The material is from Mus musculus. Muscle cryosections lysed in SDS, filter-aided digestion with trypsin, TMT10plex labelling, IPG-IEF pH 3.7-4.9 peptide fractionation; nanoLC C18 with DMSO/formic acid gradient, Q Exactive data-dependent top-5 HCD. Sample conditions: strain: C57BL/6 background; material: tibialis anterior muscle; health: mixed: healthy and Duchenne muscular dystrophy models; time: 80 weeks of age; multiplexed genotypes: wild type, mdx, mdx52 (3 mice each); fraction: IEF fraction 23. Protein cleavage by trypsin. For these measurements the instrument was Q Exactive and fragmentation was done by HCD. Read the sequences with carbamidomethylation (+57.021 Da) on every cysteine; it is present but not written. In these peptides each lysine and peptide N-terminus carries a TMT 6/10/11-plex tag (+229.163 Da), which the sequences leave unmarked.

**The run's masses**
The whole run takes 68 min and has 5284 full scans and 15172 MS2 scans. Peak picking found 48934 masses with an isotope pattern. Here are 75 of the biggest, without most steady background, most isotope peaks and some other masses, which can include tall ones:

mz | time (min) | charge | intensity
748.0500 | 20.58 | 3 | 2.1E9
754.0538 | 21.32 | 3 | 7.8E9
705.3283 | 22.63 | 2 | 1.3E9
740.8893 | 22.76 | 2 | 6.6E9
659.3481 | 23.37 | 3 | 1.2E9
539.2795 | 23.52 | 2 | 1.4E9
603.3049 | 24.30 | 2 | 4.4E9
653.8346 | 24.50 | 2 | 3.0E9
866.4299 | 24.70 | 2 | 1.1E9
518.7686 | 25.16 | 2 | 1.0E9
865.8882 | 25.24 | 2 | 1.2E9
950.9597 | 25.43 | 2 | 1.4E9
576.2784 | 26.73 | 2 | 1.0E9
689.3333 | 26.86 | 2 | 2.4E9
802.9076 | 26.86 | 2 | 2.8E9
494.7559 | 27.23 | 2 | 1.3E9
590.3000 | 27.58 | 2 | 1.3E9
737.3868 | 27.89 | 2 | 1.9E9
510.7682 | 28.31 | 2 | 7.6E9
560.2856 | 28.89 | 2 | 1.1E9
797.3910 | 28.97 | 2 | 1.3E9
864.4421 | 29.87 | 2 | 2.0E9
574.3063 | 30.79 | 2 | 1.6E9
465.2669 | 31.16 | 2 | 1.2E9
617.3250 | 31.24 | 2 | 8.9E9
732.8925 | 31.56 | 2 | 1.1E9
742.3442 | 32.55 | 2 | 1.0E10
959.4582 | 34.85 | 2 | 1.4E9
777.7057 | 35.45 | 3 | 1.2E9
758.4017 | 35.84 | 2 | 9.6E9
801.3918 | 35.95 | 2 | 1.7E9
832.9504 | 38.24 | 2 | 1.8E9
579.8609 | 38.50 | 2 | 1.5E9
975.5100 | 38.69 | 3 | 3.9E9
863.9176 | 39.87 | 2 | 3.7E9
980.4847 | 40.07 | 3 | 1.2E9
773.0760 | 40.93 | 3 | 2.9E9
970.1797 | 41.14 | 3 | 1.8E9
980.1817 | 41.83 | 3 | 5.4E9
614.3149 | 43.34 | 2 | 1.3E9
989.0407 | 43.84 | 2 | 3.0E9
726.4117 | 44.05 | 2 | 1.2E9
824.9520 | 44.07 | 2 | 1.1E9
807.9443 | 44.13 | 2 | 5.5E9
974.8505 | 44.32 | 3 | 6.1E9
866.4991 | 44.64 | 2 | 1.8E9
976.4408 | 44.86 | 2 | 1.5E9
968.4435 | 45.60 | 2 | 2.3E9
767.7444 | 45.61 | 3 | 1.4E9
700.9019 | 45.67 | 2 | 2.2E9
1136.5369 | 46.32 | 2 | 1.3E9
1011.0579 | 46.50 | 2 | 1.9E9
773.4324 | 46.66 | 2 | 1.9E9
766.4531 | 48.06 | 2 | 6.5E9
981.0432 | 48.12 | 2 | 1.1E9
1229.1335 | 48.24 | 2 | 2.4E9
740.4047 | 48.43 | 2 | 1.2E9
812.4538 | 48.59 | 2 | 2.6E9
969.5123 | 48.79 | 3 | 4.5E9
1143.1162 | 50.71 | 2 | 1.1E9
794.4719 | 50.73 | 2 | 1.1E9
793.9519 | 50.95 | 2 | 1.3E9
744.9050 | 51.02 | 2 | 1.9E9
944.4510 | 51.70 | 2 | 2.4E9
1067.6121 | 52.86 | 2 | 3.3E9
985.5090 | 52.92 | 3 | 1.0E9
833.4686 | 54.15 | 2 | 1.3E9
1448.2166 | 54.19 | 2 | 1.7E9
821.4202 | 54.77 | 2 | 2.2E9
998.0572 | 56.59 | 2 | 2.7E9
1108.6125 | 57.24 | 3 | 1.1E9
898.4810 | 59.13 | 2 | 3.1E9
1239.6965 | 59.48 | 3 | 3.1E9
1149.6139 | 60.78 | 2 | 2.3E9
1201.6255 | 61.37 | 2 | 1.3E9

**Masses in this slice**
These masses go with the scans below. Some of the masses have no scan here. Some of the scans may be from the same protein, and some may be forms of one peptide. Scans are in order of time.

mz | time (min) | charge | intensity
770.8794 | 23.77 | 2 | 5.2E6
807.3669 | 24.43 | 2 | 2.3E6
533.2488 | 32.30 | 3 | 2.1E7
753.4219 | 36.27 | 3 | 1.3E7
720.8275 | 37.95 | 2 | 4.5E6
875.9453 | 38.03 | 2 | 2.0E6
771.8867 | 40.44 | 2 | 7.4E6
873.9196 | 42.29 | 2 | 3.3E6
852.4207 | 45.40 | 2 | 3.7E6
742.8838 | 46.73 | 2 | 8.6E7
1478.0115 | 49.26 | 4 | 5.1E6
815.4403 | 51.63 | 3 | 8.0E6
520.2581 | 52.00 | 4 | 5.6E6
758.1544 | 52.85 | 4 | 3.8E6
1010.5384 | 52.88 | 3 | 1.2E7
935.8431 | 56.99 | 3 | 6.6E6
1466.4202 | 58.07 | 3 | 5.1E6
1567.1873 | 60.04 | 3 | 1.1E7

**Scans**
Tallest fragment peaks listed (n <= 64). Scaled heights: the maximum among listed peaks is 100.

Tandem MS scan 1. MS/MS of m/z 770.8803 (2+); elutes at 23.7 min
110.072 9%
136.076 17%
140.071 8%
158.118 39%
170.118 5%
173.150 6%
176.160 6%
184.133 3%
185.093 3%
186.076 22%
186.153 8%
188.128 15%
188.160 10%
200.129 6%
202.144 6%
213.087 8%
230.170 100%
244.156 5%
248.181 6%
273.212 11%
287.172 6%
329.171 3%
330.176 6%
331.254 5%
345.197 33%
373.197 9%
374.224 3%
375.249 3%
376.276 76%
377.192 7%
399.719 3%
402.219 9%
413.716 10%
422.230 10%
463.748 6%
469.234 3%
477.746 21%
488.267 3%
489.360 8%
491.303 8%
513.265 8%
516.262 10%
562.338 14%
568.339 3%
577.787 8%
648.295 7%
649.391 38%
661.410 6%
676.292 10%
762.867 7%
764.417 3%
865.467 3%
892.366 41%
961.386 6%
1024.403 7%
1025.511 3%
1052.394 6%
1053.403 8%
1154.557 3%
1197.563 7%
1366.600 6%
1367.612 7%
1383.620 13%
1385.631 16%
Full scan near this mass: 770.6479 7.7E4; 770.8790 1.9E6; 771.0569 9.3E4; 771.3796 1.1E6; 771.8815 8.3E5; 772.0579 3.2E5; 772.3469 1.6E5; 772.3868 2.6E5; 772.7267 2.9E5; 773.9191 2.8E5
Peak identities:
376.276: y1
489.360: y2
649.391: y3
764.417: y4
865.467: y5
345.197: b1
402.219: b2
516.262: b3
676.292: b4
892.366: b6
1052.394: b7
374.224: a2
488.267: a3
648.295: a4
1024.403: a7
230.170: cleaved tag
1053.403: b7 isotope
Interpretation: DGNCTDCIK (very high)

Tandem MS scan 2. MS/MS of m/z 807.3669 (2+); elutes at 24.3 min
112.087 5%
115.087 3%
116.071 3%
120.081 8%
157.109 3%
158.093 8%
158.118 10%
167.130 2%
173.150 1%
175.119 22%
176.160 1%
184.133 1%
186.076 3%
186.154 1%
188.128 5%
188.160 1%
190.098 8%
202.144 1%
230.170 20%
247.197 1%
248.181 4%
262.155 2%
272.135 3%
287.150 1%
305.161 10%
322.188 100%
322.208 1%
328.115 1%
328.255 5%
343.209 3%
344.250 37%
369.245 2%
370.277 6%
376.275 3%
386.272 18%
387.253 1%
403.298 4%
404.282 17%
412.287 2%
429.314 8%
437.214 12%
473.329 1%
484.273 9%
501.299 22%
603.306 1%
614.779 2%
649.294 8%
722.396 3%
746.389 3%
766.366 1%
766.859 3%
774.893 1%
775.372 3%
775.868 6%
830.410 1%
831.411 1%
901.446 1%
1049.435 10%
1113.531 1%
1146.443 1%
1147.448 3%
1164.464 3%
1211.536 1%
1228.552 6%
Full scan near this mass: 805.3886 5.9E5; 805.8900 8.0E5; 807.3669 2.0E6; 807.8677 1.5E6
Peak identities:
175.119: y1
322.188: y2
437.214: y3
649.294: y5
386.272: b1
501.299: b2
157.109: y1-H2O
158.093: y1-NH3
305.161: y2-NH3
1049.435: y9-CH4SO
1164.464: y10-CH4SO
484.273: b2-NH3
901.446: b6-CH4SO
1228.552: b9-CH4SO
775.372: precursor-CH4SO++
328.115: internal PDD
112.087: imm R-NH3
120.081: imm F
230.170: cleaved tag
Interpretation: RN[+0.9840]GMM[+15.9949]EPDDFR (moderate) / RN[+0.9840]GM[+15.9949]MEPDDFR (very low) / R[+0.9840]NGMM[+15.9949]EPDDFR (very low)
Positional isomers that this scan does not fully resolve.

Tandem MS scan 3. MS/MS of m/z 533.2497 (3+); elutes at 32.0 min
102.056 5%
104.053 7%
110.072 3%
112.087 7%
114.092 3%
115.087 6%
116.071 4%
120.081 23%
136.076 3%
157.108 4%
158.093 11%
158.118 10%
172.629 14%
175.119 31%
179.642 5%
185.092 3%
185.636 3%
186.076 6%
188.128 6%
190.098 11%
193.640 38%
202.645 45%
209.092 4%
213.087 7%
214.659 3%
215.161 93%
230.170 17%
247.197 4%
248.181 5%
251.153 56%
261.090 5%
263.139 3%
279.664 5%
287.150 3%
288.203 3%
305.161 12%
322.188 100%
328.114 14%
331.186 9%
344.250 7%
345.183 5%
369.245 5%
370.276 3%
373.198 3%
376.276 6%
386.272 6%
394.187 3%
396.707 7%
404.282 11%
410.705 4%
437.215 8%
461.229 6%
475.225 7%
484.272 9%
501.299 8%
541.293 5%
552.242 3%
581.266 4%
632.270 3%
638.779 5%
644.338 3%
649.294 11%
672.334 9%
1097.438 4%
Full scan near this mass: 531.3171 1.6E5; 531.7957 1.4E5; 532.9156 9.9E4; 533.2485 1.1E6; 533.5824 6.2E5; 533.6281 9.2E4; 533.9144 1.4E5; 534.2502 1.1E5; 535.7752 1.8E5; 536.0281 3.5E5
Peak identities:
175.119: y1
322.188: y2
437.215: y3
552.242: y4
649.294: y5
1097.438: y9
386.272: b1
193.640: b1++
501.299: b2
251.153: b2++
279.664: b3++
345.183: b4++
410.705: b5++
475.225: b6++
581.266: b8++
638.779: b9++
157.108: y1-H2O
158.093: y1-NH3
305.161: y2-NH3
632.270: y5-NH3
484.272: b2-NH3
541.293: b3-NH3
672.334: b4-NH3
185.092: internal PD-CO
213.087: internal PD
261.090: internal ME
328.114: internal PDD
102.056: imm E
104.053: imm M
112.087: imm R-NH3
120.081: imm F
230.170: cleaved tag
Interpretation: RN[+0.9840]GMMEPDDFR (very high)

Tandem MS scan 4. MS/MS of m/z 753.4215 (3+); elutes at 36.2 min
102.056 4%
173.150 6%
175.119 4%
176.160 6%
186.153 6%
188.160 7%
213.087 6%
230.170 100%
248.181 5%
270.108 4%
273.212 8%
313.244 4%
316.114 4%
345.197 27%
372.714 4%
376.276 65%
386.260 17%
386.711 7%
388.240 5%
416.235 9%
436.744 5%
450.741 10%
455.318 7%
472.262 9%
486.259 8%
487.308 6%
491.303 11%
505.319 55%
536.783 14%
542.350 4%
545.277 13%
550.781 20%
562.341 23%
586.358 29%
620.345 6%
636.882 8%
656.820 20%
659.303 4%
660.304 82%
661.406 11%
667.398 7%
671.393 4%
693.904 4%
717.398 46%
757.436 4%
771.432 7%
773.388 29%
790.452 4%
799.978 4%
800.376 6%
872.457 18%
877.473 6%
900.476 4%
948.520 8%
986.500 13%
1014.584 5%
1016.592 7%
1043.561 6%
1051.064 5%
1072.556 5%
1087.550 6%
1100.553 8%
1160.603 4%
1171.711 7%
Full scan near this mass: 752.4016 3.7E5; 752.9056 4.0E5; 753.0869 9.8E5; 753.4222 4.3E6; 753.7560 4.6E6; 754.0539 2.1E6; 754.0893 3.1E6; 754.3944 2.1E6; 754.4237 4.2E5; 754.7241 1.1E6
Peak identities:
376.276: y1
505.319: y2
620.345: y3
717.398: y4
1171.711: y6
586.358: y6++
636.882: y7++
693.904: y8++
799.978: y10++
345.197: b1
416.235: b2
545.277: b3
660.304: b4
773.388: b5
872.457: b6
986.500: b7
1087.550: b8
771.432: b10++
877.473: b12++
487.308: y2-H2O
948.520: y13-H2O++
388.240: a2
213.087: internal PD
316.114: internal AED
455.318: internal PK
667.398: internal PKPD
102.056: imm E
230.170: cleaved tag
Interpretation: DAEDIVNTPKPDEK (very high)

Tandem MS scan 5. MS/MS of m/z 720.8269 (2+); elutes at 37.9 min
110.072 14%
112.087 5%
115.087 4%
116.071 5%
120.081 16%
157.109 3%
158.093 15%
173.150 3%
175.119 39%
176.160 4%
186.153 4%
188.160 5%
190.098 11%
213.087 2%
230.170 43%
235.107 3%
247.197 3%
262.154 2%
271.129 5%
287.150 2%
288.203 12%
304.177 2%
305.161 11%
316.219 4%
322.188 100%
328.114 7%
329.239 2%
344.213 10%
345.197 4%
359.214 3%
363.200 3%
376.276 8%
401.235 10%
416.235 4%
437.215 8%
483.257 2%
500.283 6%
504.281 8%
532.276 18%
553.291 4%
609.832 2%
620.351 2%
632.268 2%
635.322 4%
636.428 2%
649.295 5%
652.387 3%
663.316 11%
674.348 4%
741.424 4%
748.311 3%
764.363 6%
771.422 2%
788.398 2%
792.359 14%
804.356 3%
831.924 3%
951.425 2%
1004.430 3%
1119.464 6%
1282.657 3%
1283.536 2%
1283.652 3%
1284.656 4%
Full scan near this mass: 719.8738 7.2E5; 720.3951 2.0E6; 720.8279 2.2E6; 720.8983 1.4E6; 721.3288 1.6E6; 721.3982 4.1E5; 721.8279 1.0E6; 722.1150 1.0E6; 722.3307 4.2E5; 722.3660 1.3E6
Compared with scan 3, this peptide measures about 157.09 Da lighter. Recurring here: scan 3's y1, y2, y3 and y5. Shifted by that mass: scan 3's b2 to 344.213 (b1 here).
Peak identities:
175.119: y1
322.188: y2
437.215: y3
649.295: y5
344.213: b1
401.235: b2
532.276: b3
663.316: b4
792.359: b5
1004.430: b7
1119.464: b8
157.109: y1-H2O
158.093: y1-NH3
304.177: y2-H2O
305.161: y2-NH3
632.268: y5-NH3
316.219: a1
504.281: a3
635.322: a4
764.363: a5
213.087: internal PD
328.114: internal PDD
112.087: imm R-NH3
120.081: imm F
230.170: cleaved tag
Interpretation: NGMMEPDDFR (very high)

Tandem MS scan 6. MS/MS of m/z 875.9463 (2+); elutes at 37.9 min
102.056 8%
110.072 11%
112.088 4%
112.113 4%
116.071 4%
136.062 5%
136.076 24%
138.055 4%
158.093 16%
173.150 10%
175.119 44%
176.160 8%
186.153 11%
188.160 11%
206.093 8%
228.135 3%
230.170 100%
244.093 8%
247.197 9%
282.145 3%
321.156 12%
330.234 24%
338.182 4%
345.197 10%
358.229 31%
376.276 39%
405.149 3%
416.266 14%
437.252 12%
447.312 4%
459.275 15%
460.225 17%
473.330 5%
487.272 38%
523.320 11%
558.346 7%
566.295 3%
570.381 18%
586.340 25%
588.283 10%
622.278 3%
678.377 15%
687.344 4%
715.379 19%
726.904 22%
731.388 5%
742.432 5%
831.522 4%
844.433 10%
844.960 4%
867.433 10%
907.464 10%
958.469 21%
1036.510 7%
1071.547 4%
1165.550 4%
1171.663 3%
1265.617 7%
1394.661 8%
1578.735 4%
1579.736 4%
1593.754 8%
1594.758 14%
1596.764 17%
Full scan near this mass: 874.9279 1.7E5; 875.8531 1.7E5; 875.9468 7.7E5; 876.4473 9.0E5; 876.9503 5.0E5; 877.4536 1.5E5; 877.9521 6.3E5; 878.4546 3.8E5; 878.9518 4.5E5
Peak identities:
175.119: y1
338.182: y2
437.252: y3
566.295: y4
907.464: y7
1036.510: y8
1165.550: y9
358.229: b1
487.272: b2
586.340: b3
715.379: b4
844.433: b5
958.469: b6
1071.547: b7
158.093: y1-NH3
321.156: y2-NH3
330.234: a1
459.275: a2
558.346: a3
867.433: precursor-NH3++
228.135: internal NL
244.093: internal EN
102.056: imm E
112.088: imm R-NH3
136.076: imm Y
230.170: cleaved tag
Interpretation: QEVEENLNEVYR (very high)

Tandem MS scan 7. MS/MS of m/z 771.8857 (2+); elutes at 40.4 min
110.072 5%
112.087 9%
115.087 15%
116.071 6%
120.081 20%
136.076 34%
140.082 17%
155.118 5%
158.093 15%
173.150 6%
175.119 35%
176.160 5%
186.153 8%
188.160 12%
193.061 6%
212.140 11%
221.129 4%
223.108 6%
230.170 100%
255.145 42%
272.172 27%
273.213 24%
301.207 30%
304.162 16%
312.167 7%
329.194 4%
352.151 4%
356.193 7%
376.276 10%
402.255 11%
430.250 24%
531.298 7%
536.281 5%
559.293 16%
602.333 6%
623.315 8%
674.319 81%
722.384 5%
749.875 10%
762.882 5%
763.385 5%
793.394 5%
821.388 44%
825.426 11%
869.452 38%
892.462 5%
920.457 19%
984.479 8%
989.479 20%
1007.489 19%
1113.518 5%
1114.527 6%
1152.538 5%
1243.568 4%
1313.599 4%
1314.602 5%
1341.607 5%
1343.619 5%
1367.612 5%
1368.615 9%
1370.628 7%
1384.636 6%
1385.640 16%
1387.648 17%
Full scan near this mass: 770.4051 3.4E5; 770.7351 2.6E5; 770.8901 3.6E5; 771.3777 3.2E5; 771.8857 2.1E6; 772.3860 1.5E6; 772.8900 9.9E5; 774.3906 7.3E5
Peak identities:
175.119: y1
272.172: y2
536.281: y4
623.315: y5
722.384: y6
869.452: y7
984.479: y8
1113.518: y9
301.207: b1
430.250: b2
559.293: b3
674.319: b4
821.388: b5
920.457: b6
1007.489: b7
158.093: y1-NH3
255.145: y2-NH3
356.193: y3-NH3
989.479: b7-H2O
1152.538: b8-H2O
273.213: a1
402.255: a2
531.298: a3
793.394: a5
892.462: a6
762.882: precursor-H2O++
352.151: internal SYT
112.087: imm R-NH3
120.081: imm F
136.076: imm Y
230.170: cleaved tag
763.385: precursor-H2O++ isotope
1114.527: y9 isotope
Interpretation: AEEDFVSYTPR (very high)

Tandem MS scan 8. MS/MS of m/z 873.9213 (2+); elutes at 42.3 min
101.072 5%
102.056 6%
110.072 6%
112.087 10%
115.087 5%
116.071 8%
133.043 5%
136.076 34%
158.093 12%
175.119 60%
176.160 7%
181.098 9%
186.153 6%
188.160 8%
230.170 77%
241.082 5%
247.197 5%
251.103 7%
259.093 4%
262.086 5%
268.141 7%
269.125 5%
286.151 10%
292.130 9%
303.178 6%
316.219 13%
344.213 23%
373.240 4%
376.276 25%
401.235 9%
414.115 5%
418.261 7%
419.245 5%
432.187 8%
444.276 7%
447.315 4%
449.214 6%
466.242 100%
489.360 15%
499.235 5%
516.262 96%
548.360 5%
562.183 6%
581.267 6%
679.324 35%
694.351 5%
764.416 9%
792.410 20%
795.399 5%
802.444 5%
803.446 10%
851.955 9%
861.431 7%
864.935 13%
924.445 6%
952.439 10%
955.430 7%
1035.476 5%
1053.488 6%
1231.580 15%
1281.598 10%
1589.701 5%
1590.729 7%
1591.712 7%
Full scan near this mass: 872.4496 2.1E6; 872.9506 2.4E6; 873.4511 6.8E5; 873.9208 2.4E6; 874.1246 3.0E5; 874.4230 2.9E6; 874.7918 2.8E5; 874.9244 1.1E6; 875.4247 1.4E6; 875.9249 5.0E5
Peak identities:
175.119: y1
303.178: y2
466.242: y3
581.267: y4
694.351: y5
795.399: y6
955.430: y7
1231.580: y9
344.213: b1
401.235: b2
516.262: b3
679.324: b4
792.410: b5
952.439: b6
1053.488: b7
1281.598: b9
158.093: y1-NH3
286.151: y2-NH3
449.214: y3-NH3
499.235: b3-NH3
1035.476: b7-H2O
316.219: a1
373.240: a2
764.416: a5
924.445: a6
262.086: internal CT
292.130: internal YQ
101.072: imm Q
112.087: imm R-NH3
133.043: imm C(cam)
136.076: imm Y
230.170: cleaved tag
Interpretation: NGDYLCTLDYQR (very high)

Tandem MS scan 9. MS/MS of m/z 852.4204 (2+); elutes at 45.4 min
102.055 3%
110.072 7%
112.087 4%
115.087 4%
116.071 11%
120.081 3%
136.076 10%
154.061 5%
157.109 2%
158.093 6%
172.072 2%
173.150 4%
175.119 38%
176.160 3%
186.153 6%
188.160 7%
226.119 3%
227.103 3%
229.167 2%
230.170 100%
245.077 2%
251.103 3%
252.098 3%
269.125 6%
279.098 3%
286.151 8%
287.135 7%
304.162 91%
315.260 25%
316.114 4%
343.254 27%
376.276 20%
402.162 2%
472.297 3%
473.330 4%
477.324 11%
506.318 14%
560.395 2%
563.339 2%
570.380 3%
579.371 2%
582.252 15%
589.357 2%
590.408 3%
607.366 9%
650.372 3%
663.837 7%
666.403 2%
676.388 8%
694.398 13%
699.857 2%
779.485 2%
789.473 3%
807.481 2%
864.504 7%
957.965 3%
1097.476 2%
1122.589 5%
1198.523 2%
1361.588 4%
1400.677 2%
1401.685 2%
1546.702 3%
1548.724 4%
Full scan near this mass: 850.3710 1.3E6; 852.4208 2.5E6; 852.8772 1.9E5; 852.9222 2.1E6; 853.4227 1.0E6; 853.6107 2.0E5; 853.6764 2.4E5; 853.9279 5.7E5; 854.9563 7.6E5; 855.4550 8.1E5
Peak identities:
175.119: y1
304.162: y2
582.252: y4
1097.476: y9
1198.523: y10
1361.588: y11
343.254: b1
506.318: b2
607.366: b3
694.398: b4
807.481: b5
864.504: b6
1122.589: b8
1400.677: b10
157.109: y1-H2O
158.093: y1-NH3
286.151: y2-H2O
287.135: y2-NH3
402.162: y3-NH3
589.357: b3-H2O
676.388: b4-H2O
789.473: b5-H2O
315.260: a1
579.371: a3
666.403: a4
779.485: a5
245.077: internal DE
251.103: internal DY-CO
279.098: internal DY
316.114: internal GE[+14.0157]D
102.055: imm E
112.087: imm R-NH3
136.076: imm Y
230.170: cleaved tag
1401.685: b10 isotope
Interpretation: IYTSIGE[+14.0157]DYDER (moderate) / IYTSIGED[+14.0157]YDER (very low)
Positional isomers that this scan does not fully resolve.

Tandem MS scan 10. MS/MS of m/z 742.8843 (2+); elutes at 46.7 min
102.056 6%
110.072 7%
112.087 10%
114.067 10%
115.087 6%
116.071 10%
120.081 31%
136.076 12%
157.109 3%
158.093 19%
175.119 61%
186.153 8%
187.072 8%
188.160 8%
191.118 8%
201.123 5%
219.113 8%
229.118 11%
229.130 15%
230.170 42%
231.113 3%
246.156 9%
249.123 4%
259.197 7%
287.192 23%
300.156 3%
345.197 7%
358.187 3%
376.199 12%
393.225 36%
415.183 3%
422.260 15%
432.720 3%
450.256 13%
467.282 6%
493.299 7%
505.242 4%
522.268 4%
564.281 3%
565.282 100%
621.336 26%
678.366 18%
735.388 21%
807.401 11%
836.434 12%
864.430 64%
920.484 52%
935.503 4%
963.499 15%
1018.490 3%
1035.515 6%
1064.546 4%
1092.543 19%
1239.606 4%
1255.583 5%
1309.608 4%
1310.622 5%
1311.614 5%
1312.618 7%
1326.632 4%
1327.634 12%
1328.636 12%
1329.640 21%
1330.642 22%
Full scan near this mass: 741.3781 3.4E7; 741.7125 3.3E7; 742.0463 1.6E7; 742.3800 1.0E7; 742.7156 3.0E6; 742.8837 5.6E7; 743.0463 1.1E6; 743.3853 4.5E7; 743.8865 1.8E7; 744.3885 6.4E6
Peak identities:
175.119: y1
246.156: y2
393.225: y3
522.268: y4
621.336: y5
807.401: y7
920.484: y8
1035.515: y9
287.192: b1
450.256: b2
565.282: b3
678.366: b4
735.388: b5
864.430: b6
963.499: b7
1092.543: b8
1239.606: b9
157.109: y1-H2O
158.093: y1-NH3
229.130: y2-NH3
376.199: y3-NH3
505.242: y4-NH3
1018.490: y9-NH3
259.197: a1
422.260: a2
836.434: a6
935.503: a7
1064.546: a8
187.072: internal GE
191.118: internal FA-CO
201.123: internal DL-CO
219.113: internal FA
229.118: internal DL
300.156: internal LGE
415.183: internal DLGE
102.056: imm E
112.087: imm R-NH3
120.081: imm F
136.076: imm Y
230.170: cleaved tag
Interpretation: GYDLGEVEFAR (very high)

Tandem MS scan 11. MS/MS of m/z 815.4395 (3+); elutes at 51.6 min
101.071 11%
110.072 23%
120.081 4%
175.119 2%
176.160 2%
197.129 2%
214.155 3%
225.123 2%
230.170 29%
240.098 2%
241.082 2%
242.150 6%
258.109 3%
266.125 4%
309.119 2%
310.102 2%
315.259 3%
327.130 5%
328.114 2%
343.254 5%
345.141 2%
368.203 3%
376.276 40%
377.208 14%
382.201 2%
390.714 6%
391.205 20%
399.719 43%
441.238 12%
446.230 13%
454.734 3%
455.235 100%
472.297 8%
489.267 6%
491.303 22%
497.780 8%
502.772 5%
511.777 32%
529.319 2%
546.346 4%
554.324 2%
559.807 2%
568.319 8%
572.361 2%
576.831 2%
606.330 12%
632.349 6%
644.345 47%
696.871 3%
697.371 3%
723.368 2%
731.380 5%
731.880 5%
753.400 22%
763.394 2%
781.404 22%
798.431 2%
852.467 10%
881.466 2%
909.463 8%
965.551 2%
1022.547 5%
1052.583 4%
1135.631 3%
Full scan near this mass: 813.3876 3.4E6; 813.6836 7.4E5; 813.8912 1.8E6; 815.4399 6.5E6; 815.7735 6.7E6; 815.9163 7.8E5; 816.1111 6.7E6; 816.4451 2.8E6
Peak identities:
376.276: y1
491.303: y2
606.330: y3
753.400: y4
852.467: y5
965.551: y6
1052.583: y7
343.254: b1
472.297: b2
529.319: b3
644.345: b4
781.404: b5
391.205: b5++
909.463: b6
455.235: b6++
1022.547: b7
511.777: b7++
1135.631: b8
568.319: b8++
632.349: b9++
696.871: b10++
763.394: b5-H2O
382.201: b5-H2O++
446.230: b6-H2O++
502.772: b7-H2O++
559.807: b8-NH3++
731.380: b11-H2O++
315.259: a1
881.466: a6
214.155: internal QL-CO
240.098: internal QE-H2O
242.150: internal QL
258.109: internal QE
266.125: internal HQ
327.130: internal QES-H2O
345.141: internal QES
101.071: imm Q
110.072: imm H
120.081: imm F
230.170: cleaved tag
697.371: b10++ isotope
731.880: b11-H2O++ isotope
Interpretation: LEGDHQLLQESLVFDN[+0.9840]K (very high)

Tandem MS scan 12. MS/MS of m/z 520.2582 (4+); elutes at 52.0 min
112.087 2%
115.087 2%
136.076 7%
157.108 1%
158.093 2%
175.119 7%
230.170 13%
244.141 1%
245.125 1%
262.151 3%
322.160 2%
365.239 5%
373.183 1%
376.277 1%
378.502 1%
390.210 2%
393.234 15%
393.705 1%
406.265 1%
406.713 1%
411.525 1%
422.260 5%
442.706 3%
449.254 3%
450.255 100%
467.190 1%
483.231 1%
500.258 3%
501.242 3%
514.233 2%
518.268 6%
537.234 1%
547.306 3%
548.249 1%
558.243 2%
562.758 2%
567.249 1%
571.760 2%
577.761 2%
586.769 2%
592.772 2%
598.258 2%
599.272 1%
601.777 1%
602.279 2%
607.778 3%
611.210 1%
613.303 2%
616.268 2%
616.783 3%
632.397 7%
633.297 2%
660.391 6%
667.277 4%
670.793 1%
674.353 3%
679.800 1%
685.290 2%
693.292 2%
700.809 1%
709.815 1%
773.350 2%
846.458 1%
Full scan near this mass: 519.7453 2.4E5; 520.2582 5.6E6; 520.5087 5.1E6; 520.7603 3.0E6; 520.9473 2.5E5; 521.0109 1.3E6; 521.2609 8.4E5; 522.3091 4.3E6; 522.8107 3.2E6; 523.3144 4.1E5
Peak identities:
175.119: y1
262.151: y2
390.210: y3
518.268: y4
467.190: y7++
567.249: y9++
616.783: y10++
709.815: y12++
393.234: b1
450.255: b2
547.306: b3
660.391: b4
846.458: b6
157.108: y1-H2O
158.093: y1-NH3
244.141: y2-H2O
245.125: y2-NH3
373.183: y3-NH3
500.258: y4-H2O
501.242: y4-NH3
558.243: y9-H2O++
607.778: y10-H2O++
700.809: y12-H2O++
365.239: a1
422.260: a2
632.397: a4
112.087: imm R-NH3
136.076: imm Y
230.170: cleaved tag
Interpretation: YGPIADVSIVYDQQSR + a calcium ion in place of two protons (+37.947 Da) (site open) (high)

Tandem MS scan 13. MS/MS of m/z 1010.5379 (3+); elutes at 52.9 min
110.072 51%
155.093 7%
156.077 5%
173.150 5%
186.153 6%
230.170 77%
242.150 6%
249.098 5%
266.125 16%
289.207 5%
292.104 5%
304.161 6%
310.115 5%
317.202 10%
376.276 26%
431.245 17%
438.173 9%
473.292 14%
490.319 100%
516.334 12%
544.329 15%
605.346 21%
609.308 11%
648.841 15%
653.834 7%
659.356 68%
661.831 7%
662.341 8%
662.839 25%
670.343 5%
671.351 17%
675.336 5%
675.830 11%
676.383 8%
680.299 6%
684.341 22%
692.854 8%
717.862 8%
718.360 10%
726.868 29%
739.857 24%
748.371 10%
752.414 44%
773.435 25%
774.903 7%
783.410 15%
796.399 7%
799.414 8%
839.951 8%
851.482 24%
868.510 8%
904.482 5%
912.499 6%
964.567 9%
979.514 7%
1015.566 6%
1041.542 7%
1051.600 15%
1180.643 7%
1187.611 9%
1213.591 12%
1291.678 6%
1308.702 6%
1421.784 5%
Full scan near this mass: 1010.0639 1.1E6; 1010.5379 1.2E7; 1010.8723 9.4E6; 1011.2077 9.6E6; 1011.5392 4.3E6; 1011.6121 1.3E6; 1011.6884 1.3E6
Peak identities:
376.276: y1
490.319: y2
605.346: y3
752.414: y4
851.482: y5
964.567: y6
1051.600: y7
1180.643: y8
1308.702: y9
1421.784: y10
317.202: b1
431.245: b2
544.329: b3
659.356: b4
684.341: b10++
748.371: b11++
473.292: y2-NH3
1291.678: y9-NH3
799.414: b5-NH3
912.499: b6-NH3
1041.542: b7-NH3
1213.591: b9-NH3
675.336: b10-H2O++
675.830: b10-NH3++
739.857: b11-NH3++
796.399: b12-NH3++
289.207: a1
516.334: a3
242.150: internal QL
266.125: internal HQ
310.115: internal GDH
438.173: internal GDHQ
110.072: imm H
230.170: cleaved tag
Interpretation: SNIDR[+0.9840]LEGDHQLLQESLVFDNK (high)

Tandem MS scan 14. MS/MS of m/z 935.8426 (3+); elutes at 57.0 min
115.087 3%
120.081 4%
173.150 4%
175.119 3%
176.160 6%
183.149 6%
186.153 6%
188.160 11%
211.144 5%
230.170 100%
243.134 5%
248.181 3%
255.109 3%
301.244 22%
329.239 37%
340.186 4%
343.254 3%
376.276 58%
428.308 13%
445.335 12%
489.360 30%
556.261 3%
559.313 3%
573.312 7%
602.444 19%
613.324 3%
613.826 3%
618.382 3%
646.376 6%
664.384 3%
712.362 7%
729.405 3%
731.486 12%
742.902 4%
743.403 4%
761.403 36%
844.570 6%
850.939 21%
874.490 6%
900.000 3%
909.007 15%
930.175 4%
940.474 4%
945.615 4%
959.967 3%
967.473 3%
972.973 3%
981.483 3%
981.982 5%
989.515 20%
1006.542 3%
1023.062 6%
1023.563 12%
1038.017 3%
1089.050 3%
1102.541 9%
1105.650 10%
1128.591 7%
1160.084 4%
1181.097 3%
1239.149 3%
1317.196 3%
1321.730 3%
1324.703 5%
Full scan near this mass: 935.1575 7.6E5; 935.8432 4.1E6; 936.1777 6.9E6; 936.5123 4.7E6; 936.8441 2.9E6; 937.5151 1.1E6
Peak identities:
376.276: y1
489.360: y2
602.444: y3
731.486: y4
844.570: y5
945.615: y6
1105.650: y7
1321.730: y9
909.007: y13++
1023.062: y15++
1239.149: y18++
329.239: b1
428.308: b2
646.376: b3
761.403: b4
874.490: b5
989.515: b6
573.312: b7++
742.902: b10++
850.939: b12++
981.483: b14++
1038.017: b15++
1102.541: b16++
900.000: y13-H2O++
1181.097: y17-NH3++
1128.591: b7-NH3
613.324: b8-NH3++
972.973: b14-NH3++
301.244: a1
618.382: a3
930.175: precursor-NH3+++
183.149: internal PL-CO
211.144: internal PL
243.134: internal LE
340.186: internal PLE
556.261: internal PLETD
230.170: cleaved tag
613.826: b8-NH3++ isotope
743.403: b10++ isotope
981.982: b14++ isotope
1023.563: y15++ isotope
Interpretation: VVW[+31.9898]DLDRPLETDCTLELLK (high)

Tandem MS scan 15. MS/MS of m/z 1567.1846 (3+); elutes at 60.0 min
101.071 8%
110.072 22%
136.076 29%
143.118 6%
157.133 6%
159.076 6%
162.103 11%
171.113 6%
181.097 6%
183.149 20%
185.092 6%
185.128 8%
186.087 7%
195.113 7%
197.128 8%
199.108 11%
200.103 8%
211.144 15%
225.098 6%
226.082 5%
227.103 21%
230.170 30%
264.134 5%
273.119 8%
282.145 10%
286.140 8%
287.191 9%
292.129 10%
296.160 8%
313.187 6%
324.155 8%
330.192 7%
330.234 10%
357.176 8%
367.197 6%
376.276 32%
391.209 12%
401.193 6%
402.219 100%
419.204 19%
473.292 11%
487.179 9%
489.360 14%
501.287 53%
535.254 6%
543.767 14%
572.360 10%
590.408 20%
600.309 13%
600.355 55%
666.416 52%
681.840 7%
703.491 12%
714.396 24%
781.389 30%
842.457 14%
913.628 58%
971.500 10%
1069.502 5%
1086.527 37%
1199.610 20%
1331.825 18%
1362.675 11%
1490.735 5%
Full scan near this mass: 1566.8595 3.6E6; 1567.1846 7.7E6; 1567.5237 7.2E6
Peak identities: -
Interpretation: no confident match

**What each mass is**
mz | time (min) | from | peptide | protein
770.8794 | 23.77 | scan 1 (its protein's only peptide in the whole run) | DGNCTDCIK | Tomm34 (rests on one peptide)
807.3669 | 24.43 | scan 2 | RN[+0.9840]GMM[+15.9949]EPDDFR (site uncertain) | Actn3
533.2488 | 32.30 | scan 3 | RN[+0.9840]GMMEPDDFR | Actn3
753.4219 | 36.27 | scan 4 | DAEDIVNTPKPDEK | Actn3
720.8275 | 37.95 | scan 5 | NGMMEPDDFR | Actn3
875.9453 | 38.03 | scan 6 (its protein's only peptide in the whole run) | QEVEENLNEVYR | Itgb4 (rests on one peptide)
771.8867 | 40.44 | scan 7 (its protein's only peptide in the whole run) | AEEDFVSYTPR | Pald1 (rests on one peptide)
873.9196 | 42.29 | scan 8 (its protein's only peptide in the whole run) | NGDYLCTLDYQR | Ablim1 (rests on one peptide)
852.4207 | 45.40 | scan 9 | IYTSIGE[+14.0157]DYDER (site uncertain) | Phb1
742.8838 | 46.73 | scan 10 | GYDLGEVEFAR | Actn3
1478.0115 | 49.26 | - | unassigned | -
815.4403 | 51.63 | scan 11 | LEGDHQLLQESLVFDN[+0.9840]K | Actn3
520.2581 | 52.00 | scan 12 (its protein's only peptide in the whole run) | YGPIADVSIVYDQQSR plus a calcium ion in place of two protons (+37.947 Da), site not determined | Tra2b (rests on one peptide)
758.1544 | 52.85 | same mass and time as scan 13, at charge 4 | SNIDR[+0.9840]LEGDHQLLQESLVFDNK | Actn3
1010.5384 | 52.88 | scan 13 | SNIDR[+0.9840]LEGDHQLLQESLVFDNK | Actn3
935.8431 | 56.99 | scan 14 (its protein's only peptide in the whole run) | VVW[+31.9898]DLDRPLETDCTLELLK | Tars1 (rests on one peptide)
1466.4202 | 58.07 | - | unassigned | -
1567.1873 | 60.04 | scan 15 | unassigned | -

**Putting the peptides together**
- Scans 2, 3, 4, 5, 10, 11 and 13: 6 peptides of Alpha-actinin-3 (Actn3, O88990). These scans cover residues 236-249, 696-717, 775-785 and 792-802 of its 900 residues.